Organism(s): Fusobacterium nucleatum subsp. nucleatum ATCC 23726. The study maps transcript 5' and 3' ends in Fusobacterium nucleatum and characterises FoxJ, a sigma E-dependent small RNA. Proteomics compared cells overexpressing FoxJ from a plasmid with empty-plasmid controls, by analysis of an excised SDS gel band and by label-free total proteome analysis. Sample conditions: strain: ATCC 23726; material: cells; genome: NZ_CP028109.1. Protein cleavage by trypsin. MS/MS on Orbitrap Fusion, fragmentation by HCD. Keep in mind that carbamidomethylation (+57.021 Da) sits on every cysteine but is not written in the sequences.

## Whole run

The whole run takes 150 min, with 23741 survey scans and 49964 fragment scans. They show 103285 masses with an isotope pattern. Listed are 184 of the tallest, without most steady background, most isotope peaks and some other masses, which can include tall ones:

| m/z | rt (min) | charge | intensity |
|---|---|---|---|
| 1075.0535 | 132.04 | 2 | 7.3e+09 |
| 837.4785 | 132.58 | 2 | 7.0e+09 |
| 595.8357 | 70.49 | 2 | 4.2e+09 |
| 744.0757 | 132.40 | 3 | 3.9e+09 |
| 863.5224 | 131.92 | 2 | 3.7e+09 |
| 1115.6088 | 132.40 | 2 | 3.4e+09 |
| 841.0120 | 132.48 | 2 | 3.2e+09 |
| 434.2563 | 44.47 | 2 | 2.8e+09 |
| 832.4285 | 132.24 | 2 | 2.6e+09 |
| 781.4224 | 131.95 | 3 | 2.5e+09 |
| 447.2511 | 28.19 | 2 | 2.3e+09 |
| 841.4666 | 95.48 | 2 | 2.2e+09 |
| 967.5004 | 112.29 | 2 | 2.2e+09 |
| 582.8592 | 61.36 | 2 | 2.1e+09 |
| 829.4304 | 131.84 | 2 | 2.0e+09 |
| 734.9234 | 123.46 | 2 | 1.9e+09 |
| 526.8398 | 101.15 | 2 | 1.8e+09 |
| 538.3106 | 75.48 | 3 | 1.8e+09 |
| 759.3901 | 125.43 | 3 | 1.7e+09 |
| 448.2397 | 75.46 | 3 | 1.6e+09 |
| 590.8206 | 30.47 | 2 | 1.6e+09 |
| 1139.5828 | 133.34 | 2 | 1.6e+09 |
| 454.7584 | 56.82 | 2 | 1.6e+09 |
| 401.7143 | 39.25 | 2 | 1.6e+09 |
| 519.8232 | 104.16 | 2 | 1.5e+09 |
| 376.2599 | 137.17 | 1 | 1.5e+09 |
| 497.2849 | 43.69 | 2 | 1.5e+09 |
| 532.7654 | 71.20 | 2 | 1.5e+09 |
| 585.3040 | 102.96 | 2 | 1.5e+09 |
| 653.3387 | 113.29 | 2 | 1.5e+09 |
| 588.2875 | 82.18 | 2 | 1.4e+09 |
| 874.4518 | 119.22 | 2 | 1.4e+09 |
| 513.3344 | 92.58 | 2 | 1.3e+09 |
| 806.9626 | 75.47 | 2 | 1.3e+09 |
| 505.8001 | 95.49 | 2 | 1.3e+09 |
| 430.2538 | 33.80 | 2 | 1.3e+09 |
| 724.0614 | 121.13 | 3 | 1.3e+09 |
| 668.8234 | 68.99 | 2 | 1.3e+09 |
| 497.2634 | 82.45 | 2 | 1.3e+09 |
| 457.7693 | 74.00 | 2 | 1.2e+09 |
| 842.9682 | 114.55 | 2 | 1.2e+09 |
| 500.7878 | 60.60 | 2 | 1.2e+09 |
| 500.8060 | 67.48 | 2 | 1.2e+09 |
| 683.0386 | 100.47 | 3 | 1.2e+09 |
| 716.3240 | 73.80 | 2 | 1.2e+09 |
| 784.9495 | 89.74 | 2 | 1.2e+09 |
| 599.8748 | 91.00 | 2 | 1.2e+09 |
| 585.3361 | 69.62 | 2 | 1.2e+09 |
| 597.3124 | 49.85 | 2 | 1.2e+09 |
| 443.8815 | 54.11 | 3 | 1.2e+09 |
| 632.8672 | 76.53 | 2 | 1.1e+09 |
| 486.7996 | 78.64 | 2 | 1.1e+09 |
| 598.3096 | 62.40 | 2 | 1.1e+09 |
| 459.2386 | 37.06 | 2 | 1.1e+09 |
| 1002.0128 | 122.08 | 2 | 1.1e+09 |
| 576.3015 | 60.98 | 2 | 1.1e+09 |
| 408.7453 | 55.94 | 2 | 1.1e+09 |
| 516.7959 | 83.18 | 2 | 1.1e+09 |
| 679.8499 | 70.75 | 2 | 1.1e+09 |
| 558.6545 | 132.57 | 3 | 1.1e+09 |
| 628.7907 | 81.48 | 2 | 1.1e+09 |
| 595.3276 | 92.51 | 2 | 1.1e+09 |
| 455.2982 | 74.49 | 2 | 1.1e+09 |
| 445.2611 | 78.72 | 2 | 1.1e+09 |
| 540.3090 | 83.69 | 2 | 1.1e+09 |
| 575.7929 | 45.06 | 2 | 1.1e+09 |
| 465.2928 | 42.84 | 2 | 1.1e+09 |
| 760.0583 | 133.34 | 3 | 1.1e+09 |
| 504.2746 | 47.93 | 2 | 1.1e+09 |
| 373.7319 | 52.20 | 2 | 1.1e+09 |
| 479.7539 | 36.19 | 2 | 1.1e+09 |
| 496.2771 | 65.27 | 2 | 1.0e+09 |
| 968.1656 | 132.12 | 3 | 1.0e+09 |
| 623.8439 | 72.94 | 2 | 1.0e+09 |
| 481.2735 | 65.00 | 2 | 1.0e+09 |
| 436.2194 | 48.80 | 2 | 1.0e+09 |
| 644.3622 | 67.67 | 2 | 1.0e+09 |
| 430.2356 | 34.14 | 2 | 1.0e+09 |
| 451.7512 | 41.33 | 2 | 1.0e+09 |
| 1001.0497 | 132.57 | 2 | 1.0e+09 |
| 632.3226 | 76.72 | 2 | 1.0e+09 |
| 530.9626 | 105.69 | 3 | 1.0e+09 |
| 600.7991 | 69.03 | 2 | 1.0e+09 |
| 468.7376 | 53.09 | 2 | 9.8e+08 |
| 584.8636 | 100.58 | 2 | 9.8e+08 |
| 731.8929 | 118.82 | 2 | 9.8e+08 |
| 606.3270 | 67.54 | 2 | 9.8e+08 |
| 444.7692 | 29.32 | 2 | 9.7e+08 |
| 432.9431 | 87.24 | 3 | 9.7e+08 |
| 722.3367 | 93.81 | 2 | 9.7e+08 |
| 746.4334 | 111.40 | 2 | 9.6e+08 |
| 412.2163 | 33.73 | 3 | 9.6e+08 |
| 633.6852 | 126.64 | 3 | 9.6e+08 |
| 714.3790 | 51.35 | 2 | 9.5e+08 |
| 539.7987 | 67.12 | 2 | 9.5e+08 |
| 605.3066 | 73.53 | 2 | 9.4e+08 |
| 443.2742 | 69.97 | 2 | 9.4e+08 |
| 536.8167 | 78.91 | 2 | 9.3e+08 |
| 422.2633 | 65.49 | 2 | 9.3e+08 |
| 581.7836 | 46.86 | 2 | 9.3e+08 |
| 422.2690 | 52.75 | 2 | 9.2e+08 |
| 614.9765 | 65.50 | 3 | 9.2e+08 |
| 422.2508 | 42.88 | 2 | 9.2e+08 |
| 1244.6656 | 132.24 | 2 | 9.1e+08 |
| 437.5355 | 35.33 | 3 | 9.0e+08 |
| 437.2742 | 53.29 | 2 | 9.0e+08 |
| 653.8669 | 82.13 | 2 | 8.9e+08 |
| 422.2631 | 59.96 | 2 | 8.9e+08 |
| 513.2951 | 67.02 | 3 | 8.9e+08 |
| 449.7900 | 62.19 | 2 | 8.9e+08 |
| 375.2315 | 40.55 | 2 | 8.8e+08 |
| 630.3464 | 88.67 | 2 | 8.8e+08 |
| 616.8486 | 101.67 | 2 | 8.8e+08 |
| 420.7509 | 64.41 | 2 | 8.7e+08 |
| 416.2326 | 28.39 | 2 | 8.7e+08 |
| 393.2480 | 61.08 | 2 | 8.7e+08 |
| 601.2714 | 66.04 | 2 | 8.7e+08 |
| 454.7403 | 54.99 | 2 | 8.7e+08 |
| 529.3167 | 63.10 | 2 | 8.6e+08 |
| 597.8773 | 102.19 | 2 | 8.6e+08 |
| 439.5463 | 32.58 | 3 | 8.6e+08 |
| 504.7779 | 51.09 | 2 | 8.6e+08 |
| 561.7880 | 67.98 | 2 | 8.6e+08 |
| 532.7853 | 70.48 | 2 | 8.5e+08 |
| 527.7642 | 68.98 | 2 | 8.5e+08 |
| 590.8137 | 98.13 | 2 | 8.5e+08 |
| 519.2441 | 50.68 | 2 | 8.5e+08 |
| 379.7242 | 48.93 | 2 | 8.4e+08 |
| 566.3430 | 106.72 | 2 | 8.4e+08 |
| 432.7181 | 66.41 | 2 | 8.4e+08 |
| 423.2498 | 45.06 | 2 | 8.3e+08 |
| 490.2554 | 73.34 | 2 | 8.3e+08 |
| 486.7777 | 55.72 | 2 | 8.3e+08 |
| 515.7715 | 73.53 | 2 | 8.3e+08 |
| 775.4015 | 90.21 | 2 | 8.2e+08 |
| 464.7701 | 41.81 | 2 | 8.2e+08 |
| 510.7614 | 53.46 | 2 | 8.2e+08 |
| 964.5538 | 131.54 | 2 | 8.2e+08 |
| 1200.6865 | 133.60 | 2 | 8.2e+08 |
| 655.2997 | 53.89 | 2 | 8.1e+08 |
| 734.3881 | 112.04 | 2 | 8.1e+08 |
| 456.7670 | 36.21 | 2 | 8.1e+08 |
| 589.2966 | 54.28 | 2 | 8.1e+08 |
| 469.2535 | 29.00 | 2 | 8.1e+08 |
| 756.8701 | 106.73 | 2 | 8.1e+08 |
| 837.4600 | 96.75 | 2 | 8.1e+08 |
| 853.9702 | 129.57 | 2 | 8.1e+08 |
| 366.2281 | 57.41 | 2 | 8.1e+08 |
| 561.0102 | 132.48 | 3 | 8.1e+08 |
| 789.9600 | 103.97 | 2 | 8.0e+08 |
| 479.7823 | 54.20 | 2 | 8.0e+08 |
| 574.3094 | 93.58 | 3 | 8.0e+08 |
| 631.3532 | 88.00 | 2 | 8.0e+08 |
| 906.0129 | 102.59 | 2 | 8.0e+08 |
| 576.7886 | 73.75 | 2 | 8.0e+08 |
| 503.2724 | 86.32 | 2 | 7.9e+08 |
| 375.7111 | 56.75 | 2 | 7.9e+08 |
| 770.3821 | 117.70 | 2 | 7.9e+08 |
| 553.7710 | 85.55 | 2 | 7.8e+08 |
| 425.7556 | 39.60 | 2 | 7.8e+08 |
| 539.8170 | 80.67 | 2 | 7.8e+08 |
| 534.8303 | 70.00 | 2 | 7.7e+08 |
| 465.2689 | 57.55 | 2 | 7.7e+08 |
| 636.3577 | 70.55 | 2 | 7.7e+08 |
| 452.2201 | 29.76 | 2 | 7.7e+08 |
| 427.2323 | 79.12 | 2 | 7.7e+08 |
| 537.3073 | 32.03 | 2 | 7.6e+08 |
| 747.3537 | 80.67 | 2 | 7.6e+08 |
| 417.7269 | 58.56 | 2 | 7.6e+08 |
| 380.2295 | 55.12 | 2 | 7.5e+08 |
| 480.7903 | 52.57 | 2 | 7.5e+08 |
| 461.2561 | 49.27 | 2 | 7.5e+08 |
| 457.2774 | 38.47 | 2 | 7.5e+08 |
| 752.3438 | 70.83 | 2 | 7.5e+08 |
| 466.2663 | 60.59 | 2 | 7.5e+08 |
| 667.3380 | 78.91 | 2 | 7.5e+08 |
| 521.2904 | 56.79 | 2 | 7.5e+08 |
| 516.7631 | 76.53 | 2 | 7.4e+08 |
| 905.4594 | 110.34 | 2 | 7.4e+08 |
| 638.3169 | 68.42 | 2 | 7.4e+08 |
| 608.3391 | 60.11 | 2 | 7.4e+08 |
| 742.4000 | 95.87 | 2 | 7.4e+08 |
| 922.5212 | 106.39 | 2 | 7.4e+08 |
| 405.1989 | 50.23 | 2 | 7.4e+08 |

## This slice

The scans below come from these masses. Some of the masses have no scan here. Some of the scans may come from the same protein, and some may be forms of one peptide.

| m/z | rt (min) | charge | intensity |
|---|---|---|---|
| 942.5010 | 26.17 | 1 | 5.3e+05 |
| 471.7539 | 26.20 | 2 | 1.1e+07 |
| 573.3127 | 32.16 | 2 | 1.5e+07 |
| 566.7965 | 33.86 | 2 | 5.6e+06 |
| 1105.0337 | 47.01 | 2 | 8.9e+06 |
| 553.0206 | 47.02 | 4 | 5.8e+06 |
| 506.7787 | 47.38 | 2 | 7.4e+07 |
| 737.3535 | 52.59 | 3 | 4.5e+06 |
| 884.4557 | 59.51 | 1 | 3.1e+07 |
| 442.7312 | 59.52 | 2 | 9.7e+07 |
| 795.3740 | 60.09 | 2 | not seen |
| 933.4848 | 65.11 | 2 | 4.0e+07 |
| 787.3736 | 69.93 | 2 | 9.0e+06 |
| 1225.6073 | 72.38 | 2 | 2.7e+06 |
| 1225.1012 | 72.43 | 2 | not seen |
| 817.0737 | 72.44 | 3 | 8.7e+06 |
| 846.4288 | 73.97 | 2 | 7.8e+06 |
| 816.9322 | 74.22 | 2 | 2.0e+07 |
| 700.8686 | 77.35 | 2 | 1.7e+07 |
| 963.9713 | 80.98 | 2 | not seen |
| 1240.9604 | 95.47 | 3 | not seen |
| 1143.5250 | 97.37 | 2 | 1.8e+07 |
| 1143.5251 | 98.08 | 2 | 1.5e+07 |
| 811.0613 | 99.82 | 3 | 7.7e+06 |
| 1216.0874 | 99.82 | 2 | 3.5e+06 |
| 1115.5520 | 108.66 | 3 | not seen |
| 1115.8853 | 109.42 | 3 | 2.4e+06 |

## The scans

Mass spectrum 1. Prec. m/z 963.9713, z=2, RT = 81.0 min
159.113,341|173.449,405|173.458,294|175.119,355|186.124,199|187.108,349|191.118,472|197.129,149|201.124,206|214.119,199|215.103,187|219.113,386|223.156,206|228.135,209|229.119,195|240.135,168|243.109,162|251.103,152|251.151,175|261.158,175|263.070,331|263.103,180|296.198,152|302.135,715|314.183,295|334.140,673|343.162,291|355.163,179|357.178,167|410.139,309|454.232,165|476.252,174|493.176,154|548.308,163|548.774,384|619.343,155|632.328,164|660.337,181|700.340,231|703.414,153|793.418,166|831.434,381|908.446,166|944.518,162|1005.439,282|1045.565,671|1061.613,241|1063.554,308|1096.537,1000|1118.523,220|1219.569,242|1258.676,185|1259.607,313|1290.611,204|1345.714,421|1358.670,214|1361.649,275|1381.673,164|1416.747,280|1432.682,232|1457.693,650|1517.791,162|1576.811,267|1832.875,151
Matched peaks: y1 175.119 | y7 831.434 | y8 944.518 | y9 1045.565 | y11 1258.676 | y12 1345.714 | y13 1416.747 | y14 1517.791 | b2 263.070 | b3 410.139 | b4-H2O 493.176
Shortlist: {"M(ox)DFTASNVTINENISVR": "probable"}

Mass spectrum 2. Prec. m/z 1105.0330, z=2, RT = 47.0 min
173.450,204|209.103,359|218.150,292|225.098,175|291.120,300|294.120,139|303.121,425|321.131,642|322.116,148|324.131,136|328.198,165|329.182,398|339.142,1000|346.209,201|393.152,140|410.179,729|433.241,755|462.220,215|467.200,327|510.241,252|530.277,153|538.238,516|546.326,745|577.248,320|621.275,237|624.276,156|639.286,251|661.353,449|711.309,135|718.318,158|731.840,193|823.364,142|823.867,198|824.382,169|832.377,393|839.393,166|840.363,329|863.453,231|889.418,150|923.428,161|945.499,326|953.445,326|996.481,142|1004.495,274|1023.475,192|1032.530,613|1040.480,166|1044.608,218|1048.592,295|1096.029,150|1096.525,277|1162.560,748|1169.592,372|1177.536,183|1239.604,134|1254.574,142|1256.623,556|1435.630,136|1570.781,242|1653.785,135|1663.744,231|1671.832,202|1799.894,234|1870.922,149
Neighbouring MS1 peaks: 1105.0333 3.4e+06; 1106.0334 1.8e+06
Matched peaks: y2 218.150 | y3 346.209 | y4 433.241 | y5 546.326 | y6 661.353 | y9 945.499 | y10 1032.530 | y11 1169.592 | y12 1256.623 | y15 1570.781 | y16 1671.832 | y18 1799.894 | y19 1870.922 | y20^2+ 1004.495 | b3 339.142 | b4 410.179 | b5 467.200 | b6 538.238 | b7 639.286 | b9 840.363 | b10 953.445 | b11 1040.480 | b12 1177.536 | b15 1435.630 | b15^2+ 718.318 | b17 1663.744 | b17^2+ 832.377 | y3-H2O 328.198 | y3-NH3 329.182 | y12-NH3 1239.604 | b3-H2O 321.131 | b3-NH3 322.116 | b4-NH3 393.152 | b7-H2O 621.275 | b13-NH3^2+ 624.276 | b17-H2O^2+ 823.364 | b17-NH3^2+ 823.867 | b19-H2O^2+ 923.428 | b21-NH3^2+ 1023.475 | a6 510.241 | parent-H2O^2+ 1096.029 | parent-NH3^2+ 1096.525 | int(HA) 209.103 | int(SH) 225.098
Shortlist: {"NSHAGATSNISHSGNIDLSQAK": "confident"}

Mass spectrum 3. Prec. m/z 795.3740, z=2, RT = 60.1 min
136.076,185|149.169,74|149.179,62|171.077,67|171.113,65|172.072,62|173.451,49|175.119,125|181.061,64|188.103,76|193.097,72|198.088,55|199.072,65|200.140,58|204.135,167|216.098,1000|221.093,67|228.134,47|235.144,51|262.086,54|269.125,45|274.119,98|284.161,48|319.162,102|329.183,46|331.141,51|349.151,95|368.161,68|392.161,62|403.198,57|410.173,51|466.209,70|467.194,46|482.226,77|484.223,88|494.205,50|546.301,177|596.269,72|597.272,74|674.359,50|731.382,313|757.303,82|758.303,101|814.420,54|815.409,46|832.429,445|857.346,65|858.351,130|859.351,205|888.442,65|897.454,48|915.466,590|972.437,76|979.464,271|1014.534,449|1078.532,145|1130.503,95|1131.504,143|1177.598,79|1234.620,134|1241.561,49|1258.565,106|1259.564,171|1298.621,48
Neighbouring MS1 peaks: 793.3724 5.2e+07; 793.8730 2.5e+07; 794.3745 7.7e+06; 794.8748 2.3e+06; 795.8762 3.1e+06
Matched peaks: y1 175.119 | y5 546.301 | y6 674.359 | y7 731.382 | y8 832.429 | y9 979.464 | y10 1078.532 | y12 1298.621 | b4 349.151 | y8-H2O 814.420 | y8-NH3 815.409 | y9-CH4SO 915.466 | y10-CH4SO 1014.534 | y11-CH4SO 1177.598 | y12-CH4SO 1234.620 | b3-H2O 274.119 | b4-H2O 331.141 | b5-H2O 494.205 | int(FGY) 368.161 | int(YVM(ox)) 410.173 | int(GYVM(ox)) 467.194 | Y immonium 136.076
Shortlist: {"GSFGYVM(ox)TGQGNTVR": "confident"}

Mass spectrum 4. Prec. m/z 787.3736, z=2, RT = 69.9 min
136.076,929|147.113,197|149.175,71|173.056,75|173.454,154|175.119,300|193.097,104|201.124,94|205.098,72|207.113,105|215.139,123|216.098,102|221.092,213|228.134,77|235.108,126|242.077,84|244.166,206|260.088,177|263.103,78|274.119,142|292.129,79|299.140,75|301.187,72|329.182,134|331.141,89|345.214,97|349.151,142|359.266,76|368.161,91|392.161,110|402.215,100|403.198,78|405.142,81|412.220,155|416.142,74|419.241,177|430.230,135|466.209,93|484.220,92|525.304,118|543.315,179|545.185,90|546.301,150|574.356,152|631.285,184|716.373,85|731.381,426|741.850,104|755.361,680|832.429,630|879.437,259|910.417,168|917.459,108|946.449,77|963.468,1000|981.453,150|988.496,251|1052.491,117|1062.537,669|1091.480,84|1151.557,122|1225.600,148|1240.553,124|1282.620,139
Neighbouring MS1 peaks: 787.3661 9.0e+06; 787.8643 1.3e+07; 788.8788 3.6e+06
Against scan 3, this peptide measures about 16.00 Da lighter. Recurring here: that scan's b4, y1, y5, y7 and y8. Moved by the same mass: scan 3's y9 to 963.468, y10 to 1062.537, y12 to 1282.620.
Matched peaks: y1 175.119 | y5 546.301 | y7 731.381 | y8 832.429 | y9 963.468 | y10 1062.537 | y11 1225.600 | y12 1282.620 | b3 292.129 | b4 349.151 | y9-NH3 946.449 | b3-H2O 274.119 | b4-H2O 331.141 | int(GY-CO) 193.097 | int(TV) 201.124 | int(FG) 205.098 | int(SF-CO) 207.113 | int(NT) 216.098 | int(GY) 221.092 | int(SF) 235.108 | int(FGY) 368.161 | Y immonium 136.076
Shortlist: {"GSFGYVMTGQGNTVR": "confident"}

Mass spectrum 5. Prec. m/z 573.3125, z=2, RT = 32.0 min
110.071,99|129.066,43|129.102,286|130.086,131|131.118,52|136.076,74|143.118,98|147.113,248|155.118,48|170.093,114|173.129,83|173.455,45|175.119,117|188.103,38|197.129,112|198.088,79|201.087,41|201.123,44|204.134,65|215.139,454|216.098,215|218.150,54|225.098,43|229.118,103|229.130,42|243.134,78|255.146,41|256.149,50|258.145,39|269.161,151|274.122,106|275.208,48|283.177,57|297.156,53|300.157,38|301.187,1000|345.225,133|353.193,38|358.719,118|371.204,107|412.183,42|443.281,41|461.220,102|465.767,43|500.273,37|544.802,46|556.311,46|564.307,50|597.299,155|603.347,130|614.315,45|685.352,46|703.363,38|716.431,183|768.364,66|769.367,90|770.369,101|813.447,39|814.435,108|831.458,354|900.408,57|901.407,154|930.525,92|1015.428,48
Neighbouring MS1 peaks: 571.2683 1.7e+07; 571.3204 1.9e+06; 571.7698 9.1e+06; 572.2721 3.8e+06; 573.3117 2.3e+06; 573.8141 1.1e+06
Matched peaks: y1 147.113 | y2 218.150 | y5 603.347 | y6 716.431 | y6^2+ 358.719 | y7 831.458 | y8 930.525 | y8^2+ 465.767 | y10^2+ 544.802 | b3 216.098 | b8 814.435 | y1-H2O 129.102 | y1-NH3 130.086 | y2-NH3 201.123 | y7-H2O 813.447 | b3-H2O 198.088 | b4-H2O 297.156 | b5-H2O 412.183 | a3 188.103 | parent-H2O^2+ 564.307 | int(GTV) 258.145 | int(DIK(me)E) 500.273
Shortlist: {"GGTVDIK(me)ENAK": "likely", "GGTVDIKE(me)NAK": "unlikely"}

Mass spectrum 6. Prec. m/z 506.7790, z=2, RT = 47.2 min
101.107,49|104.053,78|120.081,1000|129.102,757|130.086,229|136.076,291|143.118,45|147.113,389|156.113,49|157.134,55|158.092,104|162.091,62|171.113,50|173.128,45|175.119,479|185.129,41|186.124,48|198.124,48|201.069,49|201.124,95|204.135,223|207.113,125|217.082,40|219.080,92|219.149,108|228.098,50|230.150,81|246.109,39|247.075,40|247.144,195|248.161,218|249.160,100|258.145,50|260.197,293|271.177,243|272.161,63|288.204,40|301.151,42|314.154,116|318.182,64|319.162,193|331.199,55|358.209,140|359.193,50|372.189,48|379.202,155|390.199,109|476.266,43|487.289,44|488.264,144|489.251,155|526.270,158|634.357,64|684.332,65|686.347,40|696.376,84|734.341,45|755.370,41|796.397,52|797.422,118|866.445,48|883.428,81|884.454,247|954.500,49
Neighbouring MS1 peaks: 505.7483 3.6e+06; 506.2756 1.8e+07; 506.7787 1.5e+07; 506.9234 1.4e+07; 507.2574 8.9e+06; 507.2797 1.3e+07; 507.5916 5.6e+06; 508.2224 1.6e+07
Matched peaks: y1 147.113 | y2 248.161 | y3 379.202 | y4 526.270 | y6 696.376 | y7 797.422 | y8 884.454 | b5 487.289 | b6 634.357 | b8 866.445 | y1-H2O 129.102 | y1-NH3 130.086 | y2-H2O 230.150 | b2-H2O 198.124 | a1 101.107 | int(STG-H2O) 228.098 | int(STG) 246.109 | int(TGI) 272.161 | int(GIF) 318.182 | int(STGI) 359.193 | M immonium 104.053 | F immonium 120.081
Shortlist: {"KSTGIFMTK": "confident"}

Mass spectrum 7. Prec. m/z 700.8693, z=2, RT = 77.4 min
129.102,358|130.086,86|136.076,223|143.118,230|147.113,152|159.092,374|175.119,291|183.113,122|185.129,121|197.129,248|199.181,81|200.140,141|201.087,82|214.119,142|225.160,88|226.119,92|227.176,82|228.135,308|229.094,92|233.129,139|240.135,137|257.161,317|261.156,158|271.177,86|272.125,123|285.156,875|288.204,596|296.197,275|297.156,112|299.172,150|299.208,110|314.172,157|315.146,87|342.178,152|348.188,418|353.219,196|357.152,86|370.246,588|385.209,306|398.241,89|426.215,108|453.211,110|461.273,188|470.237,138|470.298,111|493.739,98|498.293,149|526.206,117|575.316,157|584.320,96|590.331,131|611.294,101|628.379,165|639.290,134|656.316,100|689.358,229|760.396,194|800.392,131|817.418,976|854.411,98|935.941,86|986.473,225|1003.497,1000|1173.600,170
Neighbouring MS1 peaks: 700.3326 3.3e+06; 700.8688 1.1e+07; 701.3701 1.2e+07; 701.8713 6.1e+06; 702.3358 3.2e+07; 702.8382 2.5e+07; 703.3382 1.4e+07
Matched peaks: y1 147.113 | y2 261.156 | y3 348.188 | y4 461.273 | y5 575.316 | y6 689.358 | y7 760.396 | y8 817.418 | y9 1003.497 | y11 1173.600 | b3 228.135 | b4 285.156 | b5 398.241 | b6 584.320 | y1-H2O 129.102 | y1-NH3 130.086 | y8-NH3 800.392 | y9-NH3 986.473 | y9-NH3^2+ 493.739 | a3 200.140 | a4 257.161 | a5 370.246 | int(GVG) 214.119 | int(NN) 229.094 | int(WGA) 315.146 | int(NNL) 342.178 | int(GANN) 357.152 | W immonium 159.092
Shortlist: {"AGVGIWGANNLSNK": "confident"}

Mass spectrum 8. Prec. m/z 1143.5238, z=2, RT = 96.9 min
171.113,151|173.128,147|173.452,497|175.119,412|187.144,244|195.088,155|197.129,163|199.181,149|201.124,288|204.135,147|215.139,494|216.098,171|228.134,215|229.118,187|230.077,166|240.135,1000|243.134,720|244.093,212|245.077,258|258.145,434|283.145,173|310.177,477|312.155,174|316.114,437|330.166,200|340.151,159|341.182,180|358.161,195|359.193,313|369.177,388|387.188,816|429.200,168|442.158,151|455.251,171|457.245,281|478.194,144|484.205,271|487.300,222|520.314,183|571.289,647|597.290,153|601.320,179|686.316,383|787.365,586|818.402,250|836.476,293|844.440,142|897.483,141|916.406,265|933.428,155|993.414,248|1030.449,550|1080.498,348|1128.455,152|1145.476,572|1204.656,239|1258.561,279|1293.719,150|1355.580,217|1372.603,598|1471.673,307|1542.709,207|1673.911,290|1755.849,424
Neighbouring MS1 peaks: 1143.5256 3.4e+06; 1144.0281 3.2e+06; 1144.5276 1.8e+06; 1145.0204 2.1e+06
Matched peaks: y2 310.177 | y3 457.245 | y4 571.289 | y5 686.316 | y6 787.365 | y7 916.406 | y8 1030.449 | y9 1145.476 | y10 1258.561 | y11 1372.603 | y12 1471.673 | y13 1542.709 | b3 258.145 | b4 387.188 | y9-NH3 1128.455 | y11-NH3 1355.580 | b3-H2O 240.135 | b4-H2O 369.177 | b6-H2O 597.290 | a4 359.193 | int(AV) 171.113 | int(SL-CO) 173.128 | int(SL) 201.124 | int(LE-CO) 215.139 | int(NE-CO) 216.098 | int(NL) 228.134 | int(ID) 229.118 | int(DN) 230.077 | int(LE) 243.134 | int(NE) 244.093 | int(DE) 245.077 | int(SLE-H2O) 312.155 | int(DEA) 316.114 | int(SLE) 330.166 | int(EID-H2O) 340.151 | int(EID) 358.161 | int(IDEA) 429.200 | int(TDNF) 478.194
Shortlist: {"GSLEIDEAVNLDNETDNFYK": "confident"}

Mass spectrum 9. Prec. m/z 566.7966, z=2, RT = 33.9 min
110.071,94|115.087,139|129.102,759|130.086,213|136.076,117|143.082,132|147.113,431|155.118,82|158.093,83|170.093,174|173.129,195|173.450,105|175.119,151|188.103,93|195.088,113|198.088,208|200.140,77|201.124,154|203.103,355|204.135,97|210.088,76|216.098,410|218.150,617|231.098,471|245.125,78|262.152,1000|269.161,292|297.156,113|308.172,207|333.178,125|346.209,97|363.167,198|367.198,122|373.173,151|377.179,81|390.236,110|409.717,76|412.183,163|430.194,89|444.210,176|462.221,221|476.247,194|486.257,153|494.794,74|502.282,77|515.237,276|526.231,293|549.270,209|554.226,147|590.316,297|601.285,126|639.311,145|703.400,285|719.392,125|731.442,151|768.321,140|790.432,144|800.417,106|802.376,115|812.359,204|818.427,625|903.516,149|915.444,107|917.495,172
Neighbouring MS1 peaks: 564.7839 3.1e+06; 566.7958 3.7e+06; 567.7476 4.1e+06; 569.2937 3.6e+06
Matched peaks: y1 147.113 | y2 218.150 | y3 333.178 | y4 462.221 | y5 590.316 | y6 703.400 | y7 818.427 | y7^2+ 409.717 | y8 917.495 | b3 216.098 | b5 430.194 | b8 800.417 | b9 915.444 | y1-H2O 129.102 | y1-NH3 130.086 | y2-H2O 200.140 | y2-NH3 201.124 | y4-H2O 444.210 | b3-H2O 198.088 | b4-H2O 297.156 | b5-H2O 412.183 | a3 188.103 | int(KEN(deam)) 373.173 | int(DIKE) 486.257
Shortlist: {"GGTVDIKEN(deam)AK": "confident"}

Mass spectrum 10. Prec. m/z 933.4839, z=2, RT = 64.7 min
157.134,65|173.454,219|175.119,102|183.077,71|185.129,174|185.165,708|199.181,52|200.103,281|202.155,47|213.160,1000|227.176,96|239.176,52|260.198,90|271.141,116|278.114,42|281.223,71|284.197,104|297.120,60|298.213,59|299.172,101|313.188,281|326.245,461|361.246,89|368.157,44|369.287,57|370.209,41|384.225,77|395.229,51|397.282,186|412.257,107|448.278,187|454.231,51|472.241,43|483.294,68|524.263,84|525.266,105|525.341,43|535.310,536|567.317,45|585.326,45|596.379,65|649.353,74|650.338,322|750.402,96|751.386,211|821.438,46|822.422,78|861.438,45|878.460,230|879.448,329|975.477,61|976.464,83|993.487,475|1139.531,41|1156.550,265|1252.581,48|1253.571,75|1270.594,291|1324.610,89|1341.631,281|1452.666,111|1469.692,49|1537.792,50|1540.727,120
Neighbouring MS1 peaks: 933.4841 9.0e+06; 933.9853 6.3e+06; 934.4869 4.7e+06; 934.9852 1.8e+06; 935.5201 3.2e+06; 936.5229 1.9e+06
Matched peaks: y2 260.198 | y3 361.246 | y4 448.278 | y5 535.310 | y6 650.338 | y7 751.386 | y8 822.422 | y9 879.448 | y10 993.487 | y11 1156.550 | y12 1270.594 | y13 1341.631 | y14 1469.692 | y15 1540.727 | b2 213.160 | b3 326.245 | b4 397.282 | b5 525.341 | b6 596.379 | y9-H2O 861.438 | y10-H2O 975.477 | y10-NH3 976.464 | y11-NH3 1139.531 | y12-H2O 1252.581 | y12-NH3 1253.571 | y13-NH3 1324.610 | y14-NH3 1452.666 | a2 185.165 | a4 369.287 | int(IA-CO) 157.134 | int(IA) 185.129 | int(II-CO) 199.181 | int(AQ) 200.103 | int(II) 227.176 | int(AQA) 271.141 | int(NY) 278.114 | int(IIA) 298.213 | int(IAQ) 313.188 | int(IAQA) 384.225
Shortlist: {"VIIAQANYNGATN(deam)SSTIK": "probable", "VIIAQANYN(deam)GATNSSTIK": "unlikely"}

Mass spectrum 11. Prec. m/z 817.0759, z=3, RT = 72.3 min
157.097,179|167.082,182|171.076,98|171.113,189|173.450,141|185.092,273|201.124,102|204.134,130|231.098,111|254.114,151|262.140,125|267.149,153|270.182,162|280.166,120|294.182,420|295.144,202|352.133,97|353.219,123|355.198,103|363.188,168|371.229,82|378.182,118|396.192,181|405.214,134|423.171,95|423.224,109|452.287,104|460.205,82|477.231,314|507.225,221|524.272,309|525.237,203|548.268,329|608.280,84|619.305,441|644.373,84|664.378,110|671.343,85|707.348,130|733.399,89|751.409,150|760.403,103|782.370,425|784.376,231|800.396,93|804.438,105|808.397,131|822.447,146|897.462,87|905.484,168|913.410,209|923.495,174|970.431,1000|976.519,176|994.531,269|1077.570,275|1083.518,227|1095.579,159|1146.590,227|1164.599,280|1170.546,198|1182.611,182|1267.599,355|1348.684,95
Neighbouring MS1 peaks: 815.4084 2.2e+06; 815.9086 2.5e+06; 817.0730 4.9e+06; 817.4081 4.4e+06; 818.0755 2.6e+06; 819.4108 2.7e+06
Matched peaks: y2 262.140 | y3 363.188 | y4 477.231 | y5 548.268 | y6 619.305 | y7 782.370 | y8 913.410 | y9 970.431 | y10 1083.518 | y11 1170.546 | y12 1267.599 | b2 171.113 | b3 270.182 | b4 371.229 | b7 664.378 | b8 751.409 | b9 822.447 | b10 923.495 | b11 994.531 | b12 1095.579 | b13 1182.611 | y4-NH3 460.205 | b4-H2O 353.219 | b5-H2O 452.287 | b8-H2O 733.399 | b9-H2O 804.438 | b10-H2O 905.484 | b11-H2O 976.519 | b12-H2O 1077.570 | b13-H2O 1164.599 | b15-H2O 1348.684 | int(VG) 157.097 | int(SP-H2O) 167.082 | int(SP) 185.092 | int(VT) 201.124 | int(GMY) 352.133 | int(PSIG) 355.198 | int(GMYA) 423.171
Shortlist: {"GIVTVGHSATATSPSIGMYAANTDK": "confident"}

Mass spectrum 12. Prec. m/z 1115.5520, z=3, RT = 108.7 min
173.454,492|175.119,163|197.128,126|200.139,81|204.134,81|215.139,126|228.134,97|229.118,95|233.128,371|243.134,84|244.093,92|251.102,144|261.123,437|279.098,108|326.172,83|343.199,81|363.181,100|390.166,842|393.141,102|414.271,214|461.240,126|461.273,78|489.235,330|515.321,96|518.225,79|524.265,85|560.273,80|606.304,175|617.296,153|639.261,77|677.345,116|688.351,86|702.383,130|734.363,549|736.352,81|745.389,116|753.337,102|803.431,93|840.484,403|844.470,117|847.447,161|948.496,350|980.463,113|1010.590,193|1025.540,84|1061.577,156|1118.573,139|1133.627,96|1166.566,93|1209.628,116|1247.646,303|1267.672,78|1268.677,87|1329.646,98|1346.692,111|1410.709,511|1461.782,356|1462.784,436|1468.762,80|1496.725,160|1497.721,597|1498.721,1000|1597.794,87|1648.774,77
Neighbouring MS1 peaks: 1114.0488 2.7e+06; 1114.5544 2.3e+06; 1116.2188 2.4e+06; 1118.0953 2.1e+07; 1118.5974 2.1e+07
Matched peaks: y1 175.119 | y3 363.181 | y6 606.304 | y7 677.345 | y8 734.363 | y9 847.447 | y10 948.496 | y11 1061.577 | y13 1247.646 | y14 1410.709 | b2 215.139 | b2-H2O 197.128 | int(GAN(deam)) 244.093 | int(TIGA) 343.199
Shortlist: {"ITIGAN(deam)GSGIYVVNAGSTGSNYGEITIGAGSVGMR": "possible", "ITIGANGSGIYVVNAGSTGSN(deam)YGEITIGAGSVGMR": "unlikely", "ITIGANGSGIYVVN(deam)AGSTGSNYGEITIGAGSVGMR": "unlikely"}

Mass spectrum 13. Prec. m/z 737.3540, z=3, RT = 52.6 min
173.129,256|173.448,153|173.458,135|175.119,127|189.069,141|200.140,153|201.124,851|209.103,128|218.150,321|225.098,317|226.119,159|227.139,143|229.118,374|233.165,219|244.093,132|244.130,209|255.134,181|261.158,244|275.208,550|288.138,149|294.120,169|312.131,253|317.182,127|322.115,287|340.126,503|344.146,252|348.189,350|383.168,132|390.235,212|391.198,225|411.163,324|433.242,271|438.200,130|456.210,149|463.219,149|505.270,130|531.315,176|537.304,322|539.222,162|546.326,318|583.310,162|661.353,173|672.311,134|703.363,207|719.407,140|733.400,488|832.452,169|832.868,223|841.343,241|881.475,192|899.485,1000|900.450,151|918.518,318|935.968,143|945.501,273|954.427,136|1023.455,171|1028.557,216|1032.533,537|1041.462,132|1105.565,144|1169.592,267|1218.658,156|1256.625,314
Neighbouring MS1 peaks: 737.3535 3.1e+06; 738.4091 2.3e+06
Relative to scan 2, the neutral mass is about 0.99 Da heavier. The peaks in common include that scan's y2, y4, y5, y6, y9, y10, y11 and y12. Shifted by that mass: that scan's b3 to 340.126, b4 to 411.163, b6 to 539.222, b9 to 841.343, b10 to 954.427.
Matched peaks: y2 218.150 | y4 433.242 | y5 546.326 | y6 661.353 | y9 945.501 | y10 1032.533 | y11 1169.592 | y12 1256.625 | y18^2+ 900.450 | y19^2+ 935.968 | b3 340.126 | b4 411.163 | b6 539.222 | b9 841.343 | b10 954.427 | b11 1041.462 | b17^2+ 832.868 | y2-H2O 200.140 | y2-NH3 201.124 | b3-H2O 322.115 | b11-H2O 1023.455 | a3 312.131 | a4 383.168
Shortlist: {"N(deam)SHAGATSNISHSGNIDLSQAK": "probable"}

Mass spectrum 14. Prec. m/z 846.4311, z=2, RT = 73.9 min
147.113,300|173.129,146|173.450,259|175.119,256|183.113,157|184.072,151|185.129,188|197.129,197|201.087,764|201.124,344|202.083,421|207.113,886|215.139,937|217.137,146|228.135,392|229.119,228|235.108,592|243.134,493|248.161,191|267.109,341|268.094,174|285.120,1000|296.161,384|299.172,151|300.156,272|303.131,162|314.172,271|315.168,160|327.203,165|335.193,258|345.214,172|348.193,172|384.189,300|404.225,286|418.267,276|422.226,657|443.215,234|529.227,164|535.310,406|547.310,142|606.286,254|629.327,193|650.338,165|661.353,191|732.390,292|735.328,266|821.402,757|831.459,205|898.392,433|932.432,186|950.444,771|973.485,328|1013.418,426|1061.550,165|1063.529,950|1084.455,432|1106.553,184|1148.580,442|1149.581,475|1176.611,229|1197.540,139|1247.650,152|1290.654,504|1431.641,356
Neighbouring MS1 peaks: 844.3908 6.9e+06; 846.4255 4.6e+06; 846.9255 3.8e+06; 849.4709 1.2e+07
Matched peaks: y1 147.113 | y2 248.161 | y3 335.193 | y4 422.226 | y5 535.310 | y6 650.338 | y8 821.402 | y9 950.444 | y10 1063.529 | y11 1176.611 | y12 1290.654 | b2 202.083 | b3 303.131 | b6 629.327 | y9-H2O 932.432 | b2-H2O 184.072 | b3-H2O 285.120 | b4-H2O 384.189 | int(LEG) 300.156 | int(TVN) 315.168 | int(VNL) 327.203
Shortlist: {"NSTVNLLEGNDISSTK": "probable"}

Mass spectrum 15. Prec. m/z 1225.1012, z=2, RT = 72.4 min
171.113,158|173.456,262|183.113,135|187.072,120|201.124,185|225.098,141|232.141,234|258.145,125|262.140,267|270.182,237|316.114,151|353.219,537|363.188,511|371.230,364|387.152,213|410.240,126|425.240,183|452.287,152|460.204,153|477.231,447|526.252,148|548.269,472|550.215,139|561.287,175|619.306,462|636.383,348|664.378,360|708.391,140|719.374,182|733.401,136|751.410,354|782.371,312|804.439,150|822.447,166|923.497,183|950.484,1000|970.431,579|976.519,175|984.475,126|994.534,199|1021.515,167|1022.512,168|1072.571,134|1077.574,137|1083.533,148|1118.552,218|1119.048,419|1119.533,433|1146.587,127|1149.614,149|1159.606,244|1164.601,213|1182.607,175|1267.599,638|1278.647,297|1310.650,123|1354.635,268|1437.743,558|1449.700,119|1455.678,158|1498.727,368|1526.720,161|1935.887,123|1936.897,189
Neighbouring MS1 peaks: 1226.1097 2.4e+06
Same neutral mass as scan 11, at another charge and at about the same time. Shared peaks include scan 11's y2, y3, y4, y5, y6, y7, y9 and y12.
Matched peaks: y2 262.140 | y3 363.188 | y4 477.231 | y5 548.269 | y6 619.306 | y7 782.371 | y9 970.431 | y12 1267.599 | y13 1354.635 | y14 1455.678 | y15 1526.720 | b2 171.113 | b3 270.182 | b4 371.230 | b7 664.378 | b8 751.410 | b9 822.447 | b10 923.497 | b11 994.534 | b13 1182.607 | y4-NH3 460.204 | b4-H2O 353.219 | b5-H2O 452.287 | b8-H2O 733.401 | b9-H2O 804.439 | b11-H2O 976.519 | b12-H2O 1077.574 | b13-H2O 1164.601 | a7 636.383 | int(VT-H2O) 183.113 | int(VT) 201.124 | int(HS) 225.098 | int(TVG) 258.145
Shortlist: {"GIVTVGHSATATSPSIGMYAANTDK": "confident"}

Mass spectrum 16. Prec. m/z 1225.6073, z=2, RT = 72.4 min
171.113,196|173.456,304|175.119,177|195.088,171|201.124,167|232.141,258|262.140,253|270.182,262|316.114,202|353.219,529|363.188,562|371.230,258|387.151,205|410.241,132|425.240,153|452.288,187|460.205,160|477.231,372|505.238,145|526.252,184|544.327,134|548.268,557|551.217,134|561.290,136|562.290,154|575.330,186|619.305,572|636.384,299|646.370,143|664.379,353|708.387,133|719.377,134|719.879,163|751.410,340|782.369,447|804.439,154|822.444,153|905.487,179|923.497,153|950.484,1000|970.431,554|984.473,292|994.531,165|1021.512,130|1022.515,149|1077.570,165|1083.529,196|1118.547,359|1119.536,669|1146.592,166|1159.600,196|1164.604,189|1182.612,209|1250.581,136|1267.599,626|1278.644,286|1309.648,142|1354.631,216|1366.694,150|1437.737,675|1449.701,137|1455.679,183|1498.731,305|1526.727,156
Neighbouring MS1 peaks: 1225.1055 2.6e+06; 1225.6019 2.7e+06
Matched peaks: y2 262.140 | y3 363.188 | y4 477.231 | y5 548.268 | y6 619.305 | y7 782.369 | y9 970.431 | y12 1267.599 | y13 1354.631 | y14 1455.679 | y15 1526.727 | b2 171.113 | b3 270.182 | b4 371.230 | b7 664.379 | b8 751.410 | b9 822.444 | b10 923.497 | b11 994.531 | b13 1182.612 | b15 1366.694 | y4-NH3 460.205 | y12-NH3 1250.581 | b4-H2O 353.219 | b5-H2O 452.288 | b7-H2O 646.370 | b9-H2O 804.439 | b10-H2O 905.487 | b12-H2O 1077.570 | b13-H2O 1164.604 | a7 636.384 | int(GH) 195.088 | int(VT) 201.124
Shortlist: {"GIVTVGHSATATSPSIGMYAANTDK via the M+1 peak": "confident"}

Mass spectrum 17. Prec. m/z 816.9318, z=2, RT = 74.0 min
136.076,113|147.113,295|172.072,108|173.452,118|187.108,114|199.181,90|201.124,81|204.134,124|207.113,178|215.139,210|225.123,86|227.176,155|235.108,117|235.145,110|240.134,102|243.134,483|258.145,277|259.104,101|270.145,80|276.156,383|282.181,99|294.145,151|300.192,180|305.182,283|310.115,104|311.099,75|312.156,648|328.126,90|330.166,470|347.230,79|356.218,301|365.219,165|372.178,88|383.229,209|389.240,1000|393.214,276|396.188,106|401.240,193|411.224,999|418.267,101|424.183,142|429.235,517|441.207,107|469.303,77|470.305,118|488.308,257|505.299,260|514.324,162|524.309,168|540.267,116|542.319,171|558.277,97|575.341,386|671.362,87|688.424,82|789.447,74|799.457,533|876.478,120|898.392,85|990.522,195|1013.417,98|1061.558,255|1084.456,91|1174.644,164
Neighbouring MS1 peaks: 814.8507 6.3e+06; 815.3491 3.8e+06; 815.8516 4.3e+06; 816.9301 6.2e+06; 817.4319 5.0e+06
Matched peaks: y1 147.113 | y2 204.134 | y3 305.182 | y4 418.267 | y5 505.299 | y8 789.447 | y9 876.478 | y10 990.522 | y11 1061.558 | y12 1174.644 | b2 172.072 | b3 259.104 | y2-NH3 187.108 | y4-NH3 401.240 | b4-H2O 328.126 | b5-H2O 441.207
Shortlist: {"GNSSLLANSGNISITGK": "confident"}

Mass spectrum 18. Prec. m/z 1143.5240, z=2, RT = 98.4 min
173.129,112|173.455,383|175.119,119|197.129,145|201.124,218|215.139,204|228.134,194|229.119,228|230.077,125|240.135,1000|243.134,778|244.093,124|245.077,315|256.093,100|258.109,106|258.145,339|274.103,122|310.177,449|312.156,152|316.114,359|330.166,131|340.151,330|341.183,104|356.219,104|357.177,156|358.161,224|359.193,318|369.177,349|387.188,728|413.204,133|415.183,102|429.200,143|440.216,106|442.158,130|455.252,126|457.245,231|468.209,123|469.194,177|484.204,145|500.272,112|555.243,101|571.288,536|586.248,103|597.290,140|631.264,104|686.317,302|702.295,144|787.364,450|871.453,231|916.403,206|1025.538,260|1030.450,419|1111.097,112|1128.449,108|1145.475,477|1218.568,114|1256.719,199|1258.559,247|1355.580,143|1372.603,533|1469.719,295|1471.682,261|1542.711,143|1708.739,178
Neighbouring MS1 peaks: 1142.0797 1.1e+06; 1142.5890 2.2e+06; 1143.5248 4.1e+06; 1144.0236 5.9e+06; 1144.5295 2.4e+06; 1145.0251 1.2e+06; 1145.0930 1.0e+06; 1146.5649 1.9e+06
The same precursor as scan 8, but 2 min later. The peaks in common include that scan's y6, y7, y8, y9, y10, y11, y12 and y13.
Matched peaks: y2 310.177 | y3 457.245 | y4 571.288 | y5 686.317 | y6 787.364 | y7 916.403 | y8 1030.450 | y9 1145.475 | y10 1258.559 | y11 1372.603 | y12 1471.682 | y13 1542.711 | b3 258.145 | b4 387.188 | b5 500.272 | y3-NH3 440.216 | y9-NH3 1128.449 | y11-NH3 1355.580 | b3-H2O 240.135 | b4-H2O 369.177 | b6-H2O 597.290 | a4 359.193 | int(SL-CO) 173.129 | int(SL) 201.124 | int(LE-CO) 215.139 | int(NL) 228.134 | int(ID) 229.119 | int(DN) 230.077 | int(LE) 243.134 | int(NE) 244.093 | int(DE) 245.077 | int(SLE-H2O) 312.156 | int(DEA) 316.114 | int(SLE) 330.166 | int(EID-H2O) 340.151 | int(LEI) 356.219 | int(EID) 358.161 | int(DEAV) 415.183 | int(IDEA) 429.200
Shortlist: {"GSLEIDEAVNLDNETDNFYK": "confident"}

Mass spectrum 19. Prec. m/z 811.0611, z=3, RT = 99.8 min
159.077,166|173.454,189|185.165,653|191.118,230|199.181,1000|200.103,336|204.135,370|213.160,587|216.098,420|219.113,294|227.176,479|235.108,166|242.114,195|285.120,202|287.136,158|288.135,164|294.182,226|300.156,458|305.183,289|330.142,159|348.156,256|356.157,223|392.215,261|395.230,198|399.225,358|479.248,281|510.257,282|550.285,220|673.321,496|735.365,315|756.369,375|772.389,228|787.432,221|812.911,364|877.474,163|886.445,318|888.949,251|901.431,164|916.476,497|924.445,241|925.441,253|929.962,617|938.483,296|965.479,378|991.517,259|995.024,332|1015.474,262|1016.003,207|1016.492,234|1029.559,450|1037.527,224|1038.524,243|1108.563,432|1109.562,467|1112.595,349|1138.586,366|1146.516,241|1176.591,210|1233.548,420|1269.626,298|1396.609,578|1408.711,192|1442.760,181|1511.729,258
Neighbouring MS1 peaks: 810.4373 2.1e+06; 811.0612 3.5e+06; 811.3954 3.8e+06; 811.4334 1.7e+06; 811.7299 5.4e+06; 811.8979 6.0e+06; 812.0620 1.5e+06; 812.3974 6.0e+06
Matched peaks: y2 204.135 | y3 305.183 | y4 392.215 | y5 479.248 | y6 550.285 | y8 735.365 | y9 877.474 | y10 991.517 | y11 1138.586 | y12 1269.626 | y14 1511.729 | y14^2+ 756.369 | y15^2+ 812.911 | y16^2+ 886.445 | y17^2+ 929.962 | y18^2+ 965.479 | y19^2+ 1016.003 | b3 200.103 | b4 287.136
Shortlist: {"GAASNTASFLNQMFNK(me)GQASSTGK": "probable"}

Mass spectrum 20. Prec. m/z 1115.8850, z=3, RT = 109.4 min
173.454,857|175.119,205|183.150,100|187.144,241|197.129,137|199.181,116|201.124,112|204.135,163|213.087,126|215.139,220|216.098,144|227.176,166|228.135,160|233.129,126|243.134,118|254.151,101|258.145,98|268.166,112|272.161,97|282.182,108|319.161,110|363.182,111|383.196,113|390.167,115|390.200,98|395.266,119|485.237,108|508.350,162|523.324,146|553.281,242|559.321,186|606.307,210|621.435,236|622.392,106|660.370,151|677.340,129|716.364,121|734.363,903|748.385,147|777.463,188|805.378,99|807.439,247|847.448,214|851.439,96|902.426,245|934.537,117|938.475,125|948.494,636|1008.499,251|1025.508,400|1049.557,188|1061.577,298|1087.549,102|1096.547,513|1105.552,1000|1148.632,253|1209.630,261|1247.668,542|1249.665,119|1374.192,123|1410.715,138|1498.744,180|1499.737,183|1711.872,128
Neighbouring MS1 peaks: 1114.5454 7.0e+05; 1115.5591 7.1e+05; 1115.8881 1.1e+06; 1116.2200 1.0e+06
Matched peaks: y1 175.119 | y3 363.182 | y6 606.307 | y7 677.340 | y8 734.363 | y9 847.448 | y10 948.494 | y11 1061.577 | y14 1410.715 | b2 215.139 | b2-H2O 197.129 | a2 187.144 | int(AGS) 216.098 | int(TIG-H2O) 254.151 | int(SGI) 258.145 | int(TIG) 272.161
Shortlist: {"ITIGAN(deam)GSGIYVVNAGSTGSNYGEITIGAGSVGMR via the M+1 peak": "possible", "ITIGANGSGIYVVNAGSTGSN(deam)YGEITIGAGSVGMR via the M+1 peak": "unlikely", "ITIGANGSGIYVVN(deam)AGSTGSNYGEITIGAGSVGMR via the M+1 peak": "unlikely"}

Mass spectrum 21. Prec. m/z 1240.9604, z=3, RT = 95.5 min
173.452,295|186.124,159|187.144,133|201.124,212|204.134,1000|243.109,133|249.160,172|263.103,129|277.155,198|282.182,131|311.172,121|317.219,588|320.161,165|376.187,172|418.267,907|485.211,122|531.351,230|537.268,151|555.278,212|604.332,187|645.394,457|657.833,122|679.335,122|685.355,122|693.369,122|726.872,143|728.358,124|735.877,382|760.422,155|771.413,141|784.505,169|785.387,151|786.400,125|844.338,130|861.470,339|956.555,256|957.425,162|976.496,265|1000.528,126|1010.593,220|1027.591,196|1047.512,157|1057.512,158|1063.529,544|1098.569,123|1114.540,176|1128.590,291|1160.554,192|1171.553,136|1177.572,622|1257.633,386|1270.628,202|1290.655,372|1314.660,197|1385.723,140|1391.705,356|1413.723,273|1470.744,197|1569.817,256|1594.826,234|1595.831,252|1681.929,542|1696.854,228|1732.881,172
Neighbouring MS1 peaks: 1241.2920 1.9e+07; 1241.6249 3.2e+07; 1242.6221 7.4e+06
Matched peaks: y2 204.134 | y3 317.219 | y4 418.267 | y5 531.351 | y6 645.394 | y7 760.422 | y8 861.470 | y9 976.496 | y10 1063.529 | y11 1177.572 | y12 1290.655 | y13 1391.705 | b2 201.124 | b10 1000.528 | b11 1128.590 | b12 1257.633 | b13 1314.660 | b13^2+ 657.833 | b14 1413.723 | b15 1470.744 | b15^2+ 735.877 | b16 1569.817 | b17 1732.881 | y2-H2O 186.124 | y11-NH3 1160.554 | b3-H2O 282.182 | b6-H2O 555.278 | b15-H2O^2+ 726.872 | a14 1385.723 | int(NQ) 243.109 | int(YL-CO) 249.160 | int(YL) 277.155 | int(GVY) 320.161
Shortlist: {"ISVGDTLGDK(me)QEGVGVYLAGNNQTLNSDTDNLTIGK": "likely", "ISVGDTLGD(me)KQEGVGVYLAGNNQTLNSDTDNLTIGK": "unlikely"}

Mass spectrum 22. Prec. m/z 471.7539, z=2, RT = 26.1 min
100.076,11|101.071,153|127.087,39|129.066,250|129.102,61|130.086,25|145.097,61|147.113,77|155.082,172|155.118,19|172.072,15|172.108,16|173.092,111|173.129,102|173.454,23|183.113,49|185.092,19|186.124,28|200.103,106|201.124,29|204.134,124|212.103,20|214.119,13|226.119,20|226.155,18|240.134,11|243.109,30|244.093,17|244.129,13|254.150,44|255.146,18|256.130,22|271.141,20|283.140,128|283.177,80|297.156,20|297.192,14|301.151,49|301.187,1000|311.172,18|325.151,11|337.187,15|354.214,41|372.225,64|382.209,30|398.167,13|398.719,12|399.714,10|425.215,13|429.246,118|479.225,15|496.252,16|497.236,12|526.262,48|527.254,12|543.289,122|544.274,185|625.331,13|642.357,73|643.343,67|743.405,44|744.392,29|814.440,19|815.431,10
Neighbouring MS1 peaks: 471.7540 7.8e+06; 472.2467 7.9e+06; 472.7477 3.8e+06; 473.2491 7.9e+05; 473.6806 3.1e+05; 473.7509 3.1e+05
Matched peaks: y1 147.113 | y2 204.134 | y3 301.187 | y4 372.225 | y5 429.246 | y6 543.289 | y7 642.357 | y8 743.405 | y9 814.440 | b2 129.066 | b3 200.103 | b4 301.151 | y1-H2O 129.102 | y1-NH3 130.086 | y2-H2O 186.124 | y3-H2O 283.177 | y4-H2O 354.214 | y6-NH3 526.262 | y7-NH3 625.331 | y9-H2O^2+ 398.719 | b4-H2O 283.140 | b5-H2O 382.209 | b6-H2O 496.252 | b6-NH3 497.236 | a2 101.071 | a3 172.108 | int(PG-CO) 127.087 | int(AT-CO) 145.097 | int(PG) 155.082 | int(NG) 172.072 | int(AT) 173.092 | int(TV-CO) 173.129 | int(TV-H2O) 183.113 | int(TV) 201.124 | int(VN) 214.119 | int(GAP) 226.119 | int(NGA) 243.109 | int(AAT) 244.129 | int(VNG) 271.141
Shortlist: {"GAATVNGAPGK": "confident"}

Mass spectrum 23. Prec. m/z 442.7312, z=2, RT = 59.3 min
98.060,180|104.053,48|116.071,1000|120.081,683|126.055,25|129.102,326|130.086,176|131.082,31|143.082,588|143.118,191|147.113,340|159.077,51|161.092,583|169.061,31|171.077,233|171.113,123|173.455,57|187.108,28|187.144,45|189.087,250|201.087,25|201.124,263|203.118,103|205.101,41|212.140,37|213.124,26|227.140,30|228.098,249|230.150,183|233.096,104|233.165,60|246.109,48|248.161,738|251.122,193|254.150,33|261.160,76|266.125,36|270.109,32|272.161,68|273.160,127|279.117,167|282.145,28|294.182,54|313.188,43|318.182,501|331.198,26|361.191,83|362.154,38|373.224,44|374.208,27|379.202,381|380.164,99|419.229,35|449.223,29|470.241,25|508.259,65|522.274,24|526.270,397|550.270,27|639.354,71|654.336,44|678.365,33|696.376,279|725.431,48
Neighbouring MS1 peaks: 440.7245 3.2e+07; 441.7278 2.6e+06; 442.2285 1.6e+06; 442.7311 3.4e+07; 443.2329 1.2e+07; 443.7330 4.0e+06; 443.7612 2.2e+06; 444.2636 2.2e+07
Relative to scan 6, this peptide measures about 128.10 Da lighter. Shared peaks include that scan's y1, y2, y3, y4 and y6.
Matched peaks: y1 147.113 | y2 248.161 | y3 379.202 | y4 526.270 | y5 639.354 | y6 696.376 | b2 189.087 | b3 246.109 | y1-H2O 129.102 | y1-NH3 130.086 | y2-H2O 230.150 | y3-H2O 361.191 | y4-H2O 508.259 | y6-H2O 678.365 | b2-H2O 171.077 | b3-H2O 228.098 | a2 161.092 | int(TG-CO) 131.082 | int(GI-CO) 143.118 | int(TG) 159.077 | int(GI) 171.113 | int(MT-CO) 205.101 | int(MT) 233.096 | int(IF-CO) 233.165 | int(FM-CO) 251.122 | int(TGI-H2O) 254.150 | int(IF) 261.160 | int(TGI) 272.161 | int(FM) 279.117 | int(GIF) 318.182 | int(FMT-H2O) 362.154 | int(FMT) 380.164 | int(TGIF) 419.229 | int(GIFM) 449.223 | M immonium 104.053 | F immonium 120.081
Shortlist: {"STGIFMTK": "confident"}

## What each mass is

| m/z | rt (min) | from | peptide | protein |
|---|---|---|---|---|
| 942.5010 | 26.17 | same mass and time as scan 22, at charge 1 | GAATVNGAPGK | Autotransporter beta-domain protein (D5RDJ8) |
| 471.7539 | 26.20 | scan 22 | GAATVNGAPGK | Autotransporter beta-domain protein (D5RDJ8) |
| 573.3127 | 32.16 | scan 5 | GGTVDIK(me)ENAK (site uncertain) | Autotransporter beta-domain protein (D5RDJ8) |
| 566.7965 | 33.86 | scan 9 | GGTVDIKEN(deam)AK | Autotransporter beta-domain protein (D5RDJ8) |
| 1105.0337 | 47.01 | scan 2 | NSHAGATSNISHSGNIDLSQAK | Autotransporter beta-domain protein (D5RDJ8) |
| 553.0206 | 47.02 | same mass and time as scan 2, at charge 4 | NSHAGATSNISHSGNIDLSQAK | Autotransporter beta-domain protein (D5RDJ8) |
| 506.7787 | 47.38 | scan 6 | KSTGIFMTK | Autotransporter beta-domain protein (D5RDJ8) |
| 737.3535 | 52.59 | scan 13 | N(deam)SHAGATSNISHSGNIDLSQAK | Autotransporter beta-domain protein (D5RDJ8) |
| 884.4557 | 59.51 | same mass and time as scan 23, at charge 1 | STGIFMTK | Autotransporter beta-domain protein (D5RDJ8) |
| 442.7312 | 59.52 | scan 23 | STGIFMTK | Autotransporter beta-domain protein (D5RDJ8) |
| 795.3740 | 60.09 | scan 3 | GSFGYVM(ox)TGQGNTVR | Autotransporter beta-domain protein (D5RDJ8) |
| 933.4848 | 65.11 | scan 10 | VIIAQANYNGATN(deam)SSTIK (site uncertain) | Autotransporter beta-domain protein (D5RDJ8) |
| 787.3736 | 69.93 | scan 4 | GSFGYVMTGQGNTVR | Autotransporter beta-domain protein (D5RDJ8) |
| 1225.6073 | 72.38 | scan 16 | GIVTVGHSATATSPSIGMYAANTDK via the M+1 peak | Autotransporter beta-domain protein (D5RDJ8) |
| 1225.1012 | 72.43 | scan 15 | GIVTVGHSATATSPSIGMYAANTDK | Autotransporter beta-domain protein (D5RDJ8) |
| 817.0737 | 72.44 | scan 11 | GIVTVGHSATATSPSIGMYAANTDK | Autotransporter beta-domain protein (D5RDJ8) |
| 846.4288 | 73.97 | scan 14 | NSTVNLLEGNDISSTK | Autotransporter beta-domain protein (D5RDJ8) |
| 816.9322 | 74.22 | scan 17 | GNSSLLANSGNISITGK | Autotransporter beta-domain protein (D5RDJ8) |
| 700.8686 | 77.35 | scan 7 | AGVGIWGANNLSNK | Autotransporter beta-domain protein (D5RDJ8) |
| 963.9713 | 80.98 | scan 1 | M(ox)DFTASNVTINENISVR | Autotransporter beta-domain protein (D5RDJ8) |
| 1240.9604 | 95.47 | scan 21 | ISVGDTLGDK(me)QEGVGVYLAGNNQTLNSDTDNLTIGK (site uncertain) | Autotransporter beta-domain protein (D5RDJ8) |
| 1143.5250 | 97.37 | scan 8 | GSLEIDEAVNLDNETDNFYK | Autotransporter beta-domain protein (D5RDJ8) |
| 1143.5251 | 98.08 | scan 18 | GSLEIDEAVNLDNETDNFYK | Autotransporter beta-domain protein (D5RDJ8) |
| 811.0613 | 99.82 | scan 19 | GAASNTASFLNQMFNK(me)GQASSTGK | Autotransporter beta-domain protein (D5RDJ8) |
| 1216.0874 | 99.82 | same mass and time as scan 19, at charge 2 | GAASNTASFLNQMFNK(me)GQASSTGK | Autotransporter beta-domain protein (D5RDJ8) |
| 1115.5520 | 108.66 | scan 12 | ITIGAN(deam)GSGIYVVNAGSTGSNYGEITIGAGSVGMR (uncertain) | Autotransporter beta-domain protein (D5RDJ8) |
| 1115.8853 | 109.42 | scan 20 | ITIGAN(deam)GSGIYVVNAGSTGSNYGEITIGAGSVGMR via the M+1 peak (uncertain) | Autotransporter beta-domain protein (D5RDJ8) |

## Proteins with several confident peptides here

- Scans 1, 2, 3, 4, 5, 6, 7, 8, 9, 10, 11, 12, 13, 14, 15, 16, 17, 18, 19, 20, 21, 22 and 23: 16 peptides of Autotransporter beta-domain protein (HMPREF0397_1283, D5RDJ8). These scans cover residues 909-932, 988-1024, 1031-1048, 1109-1122, 1152-1182, 1227-1243, 1303-1318, 1351-1396, 1460-1484 and 1528-1589 of its 2368 residues.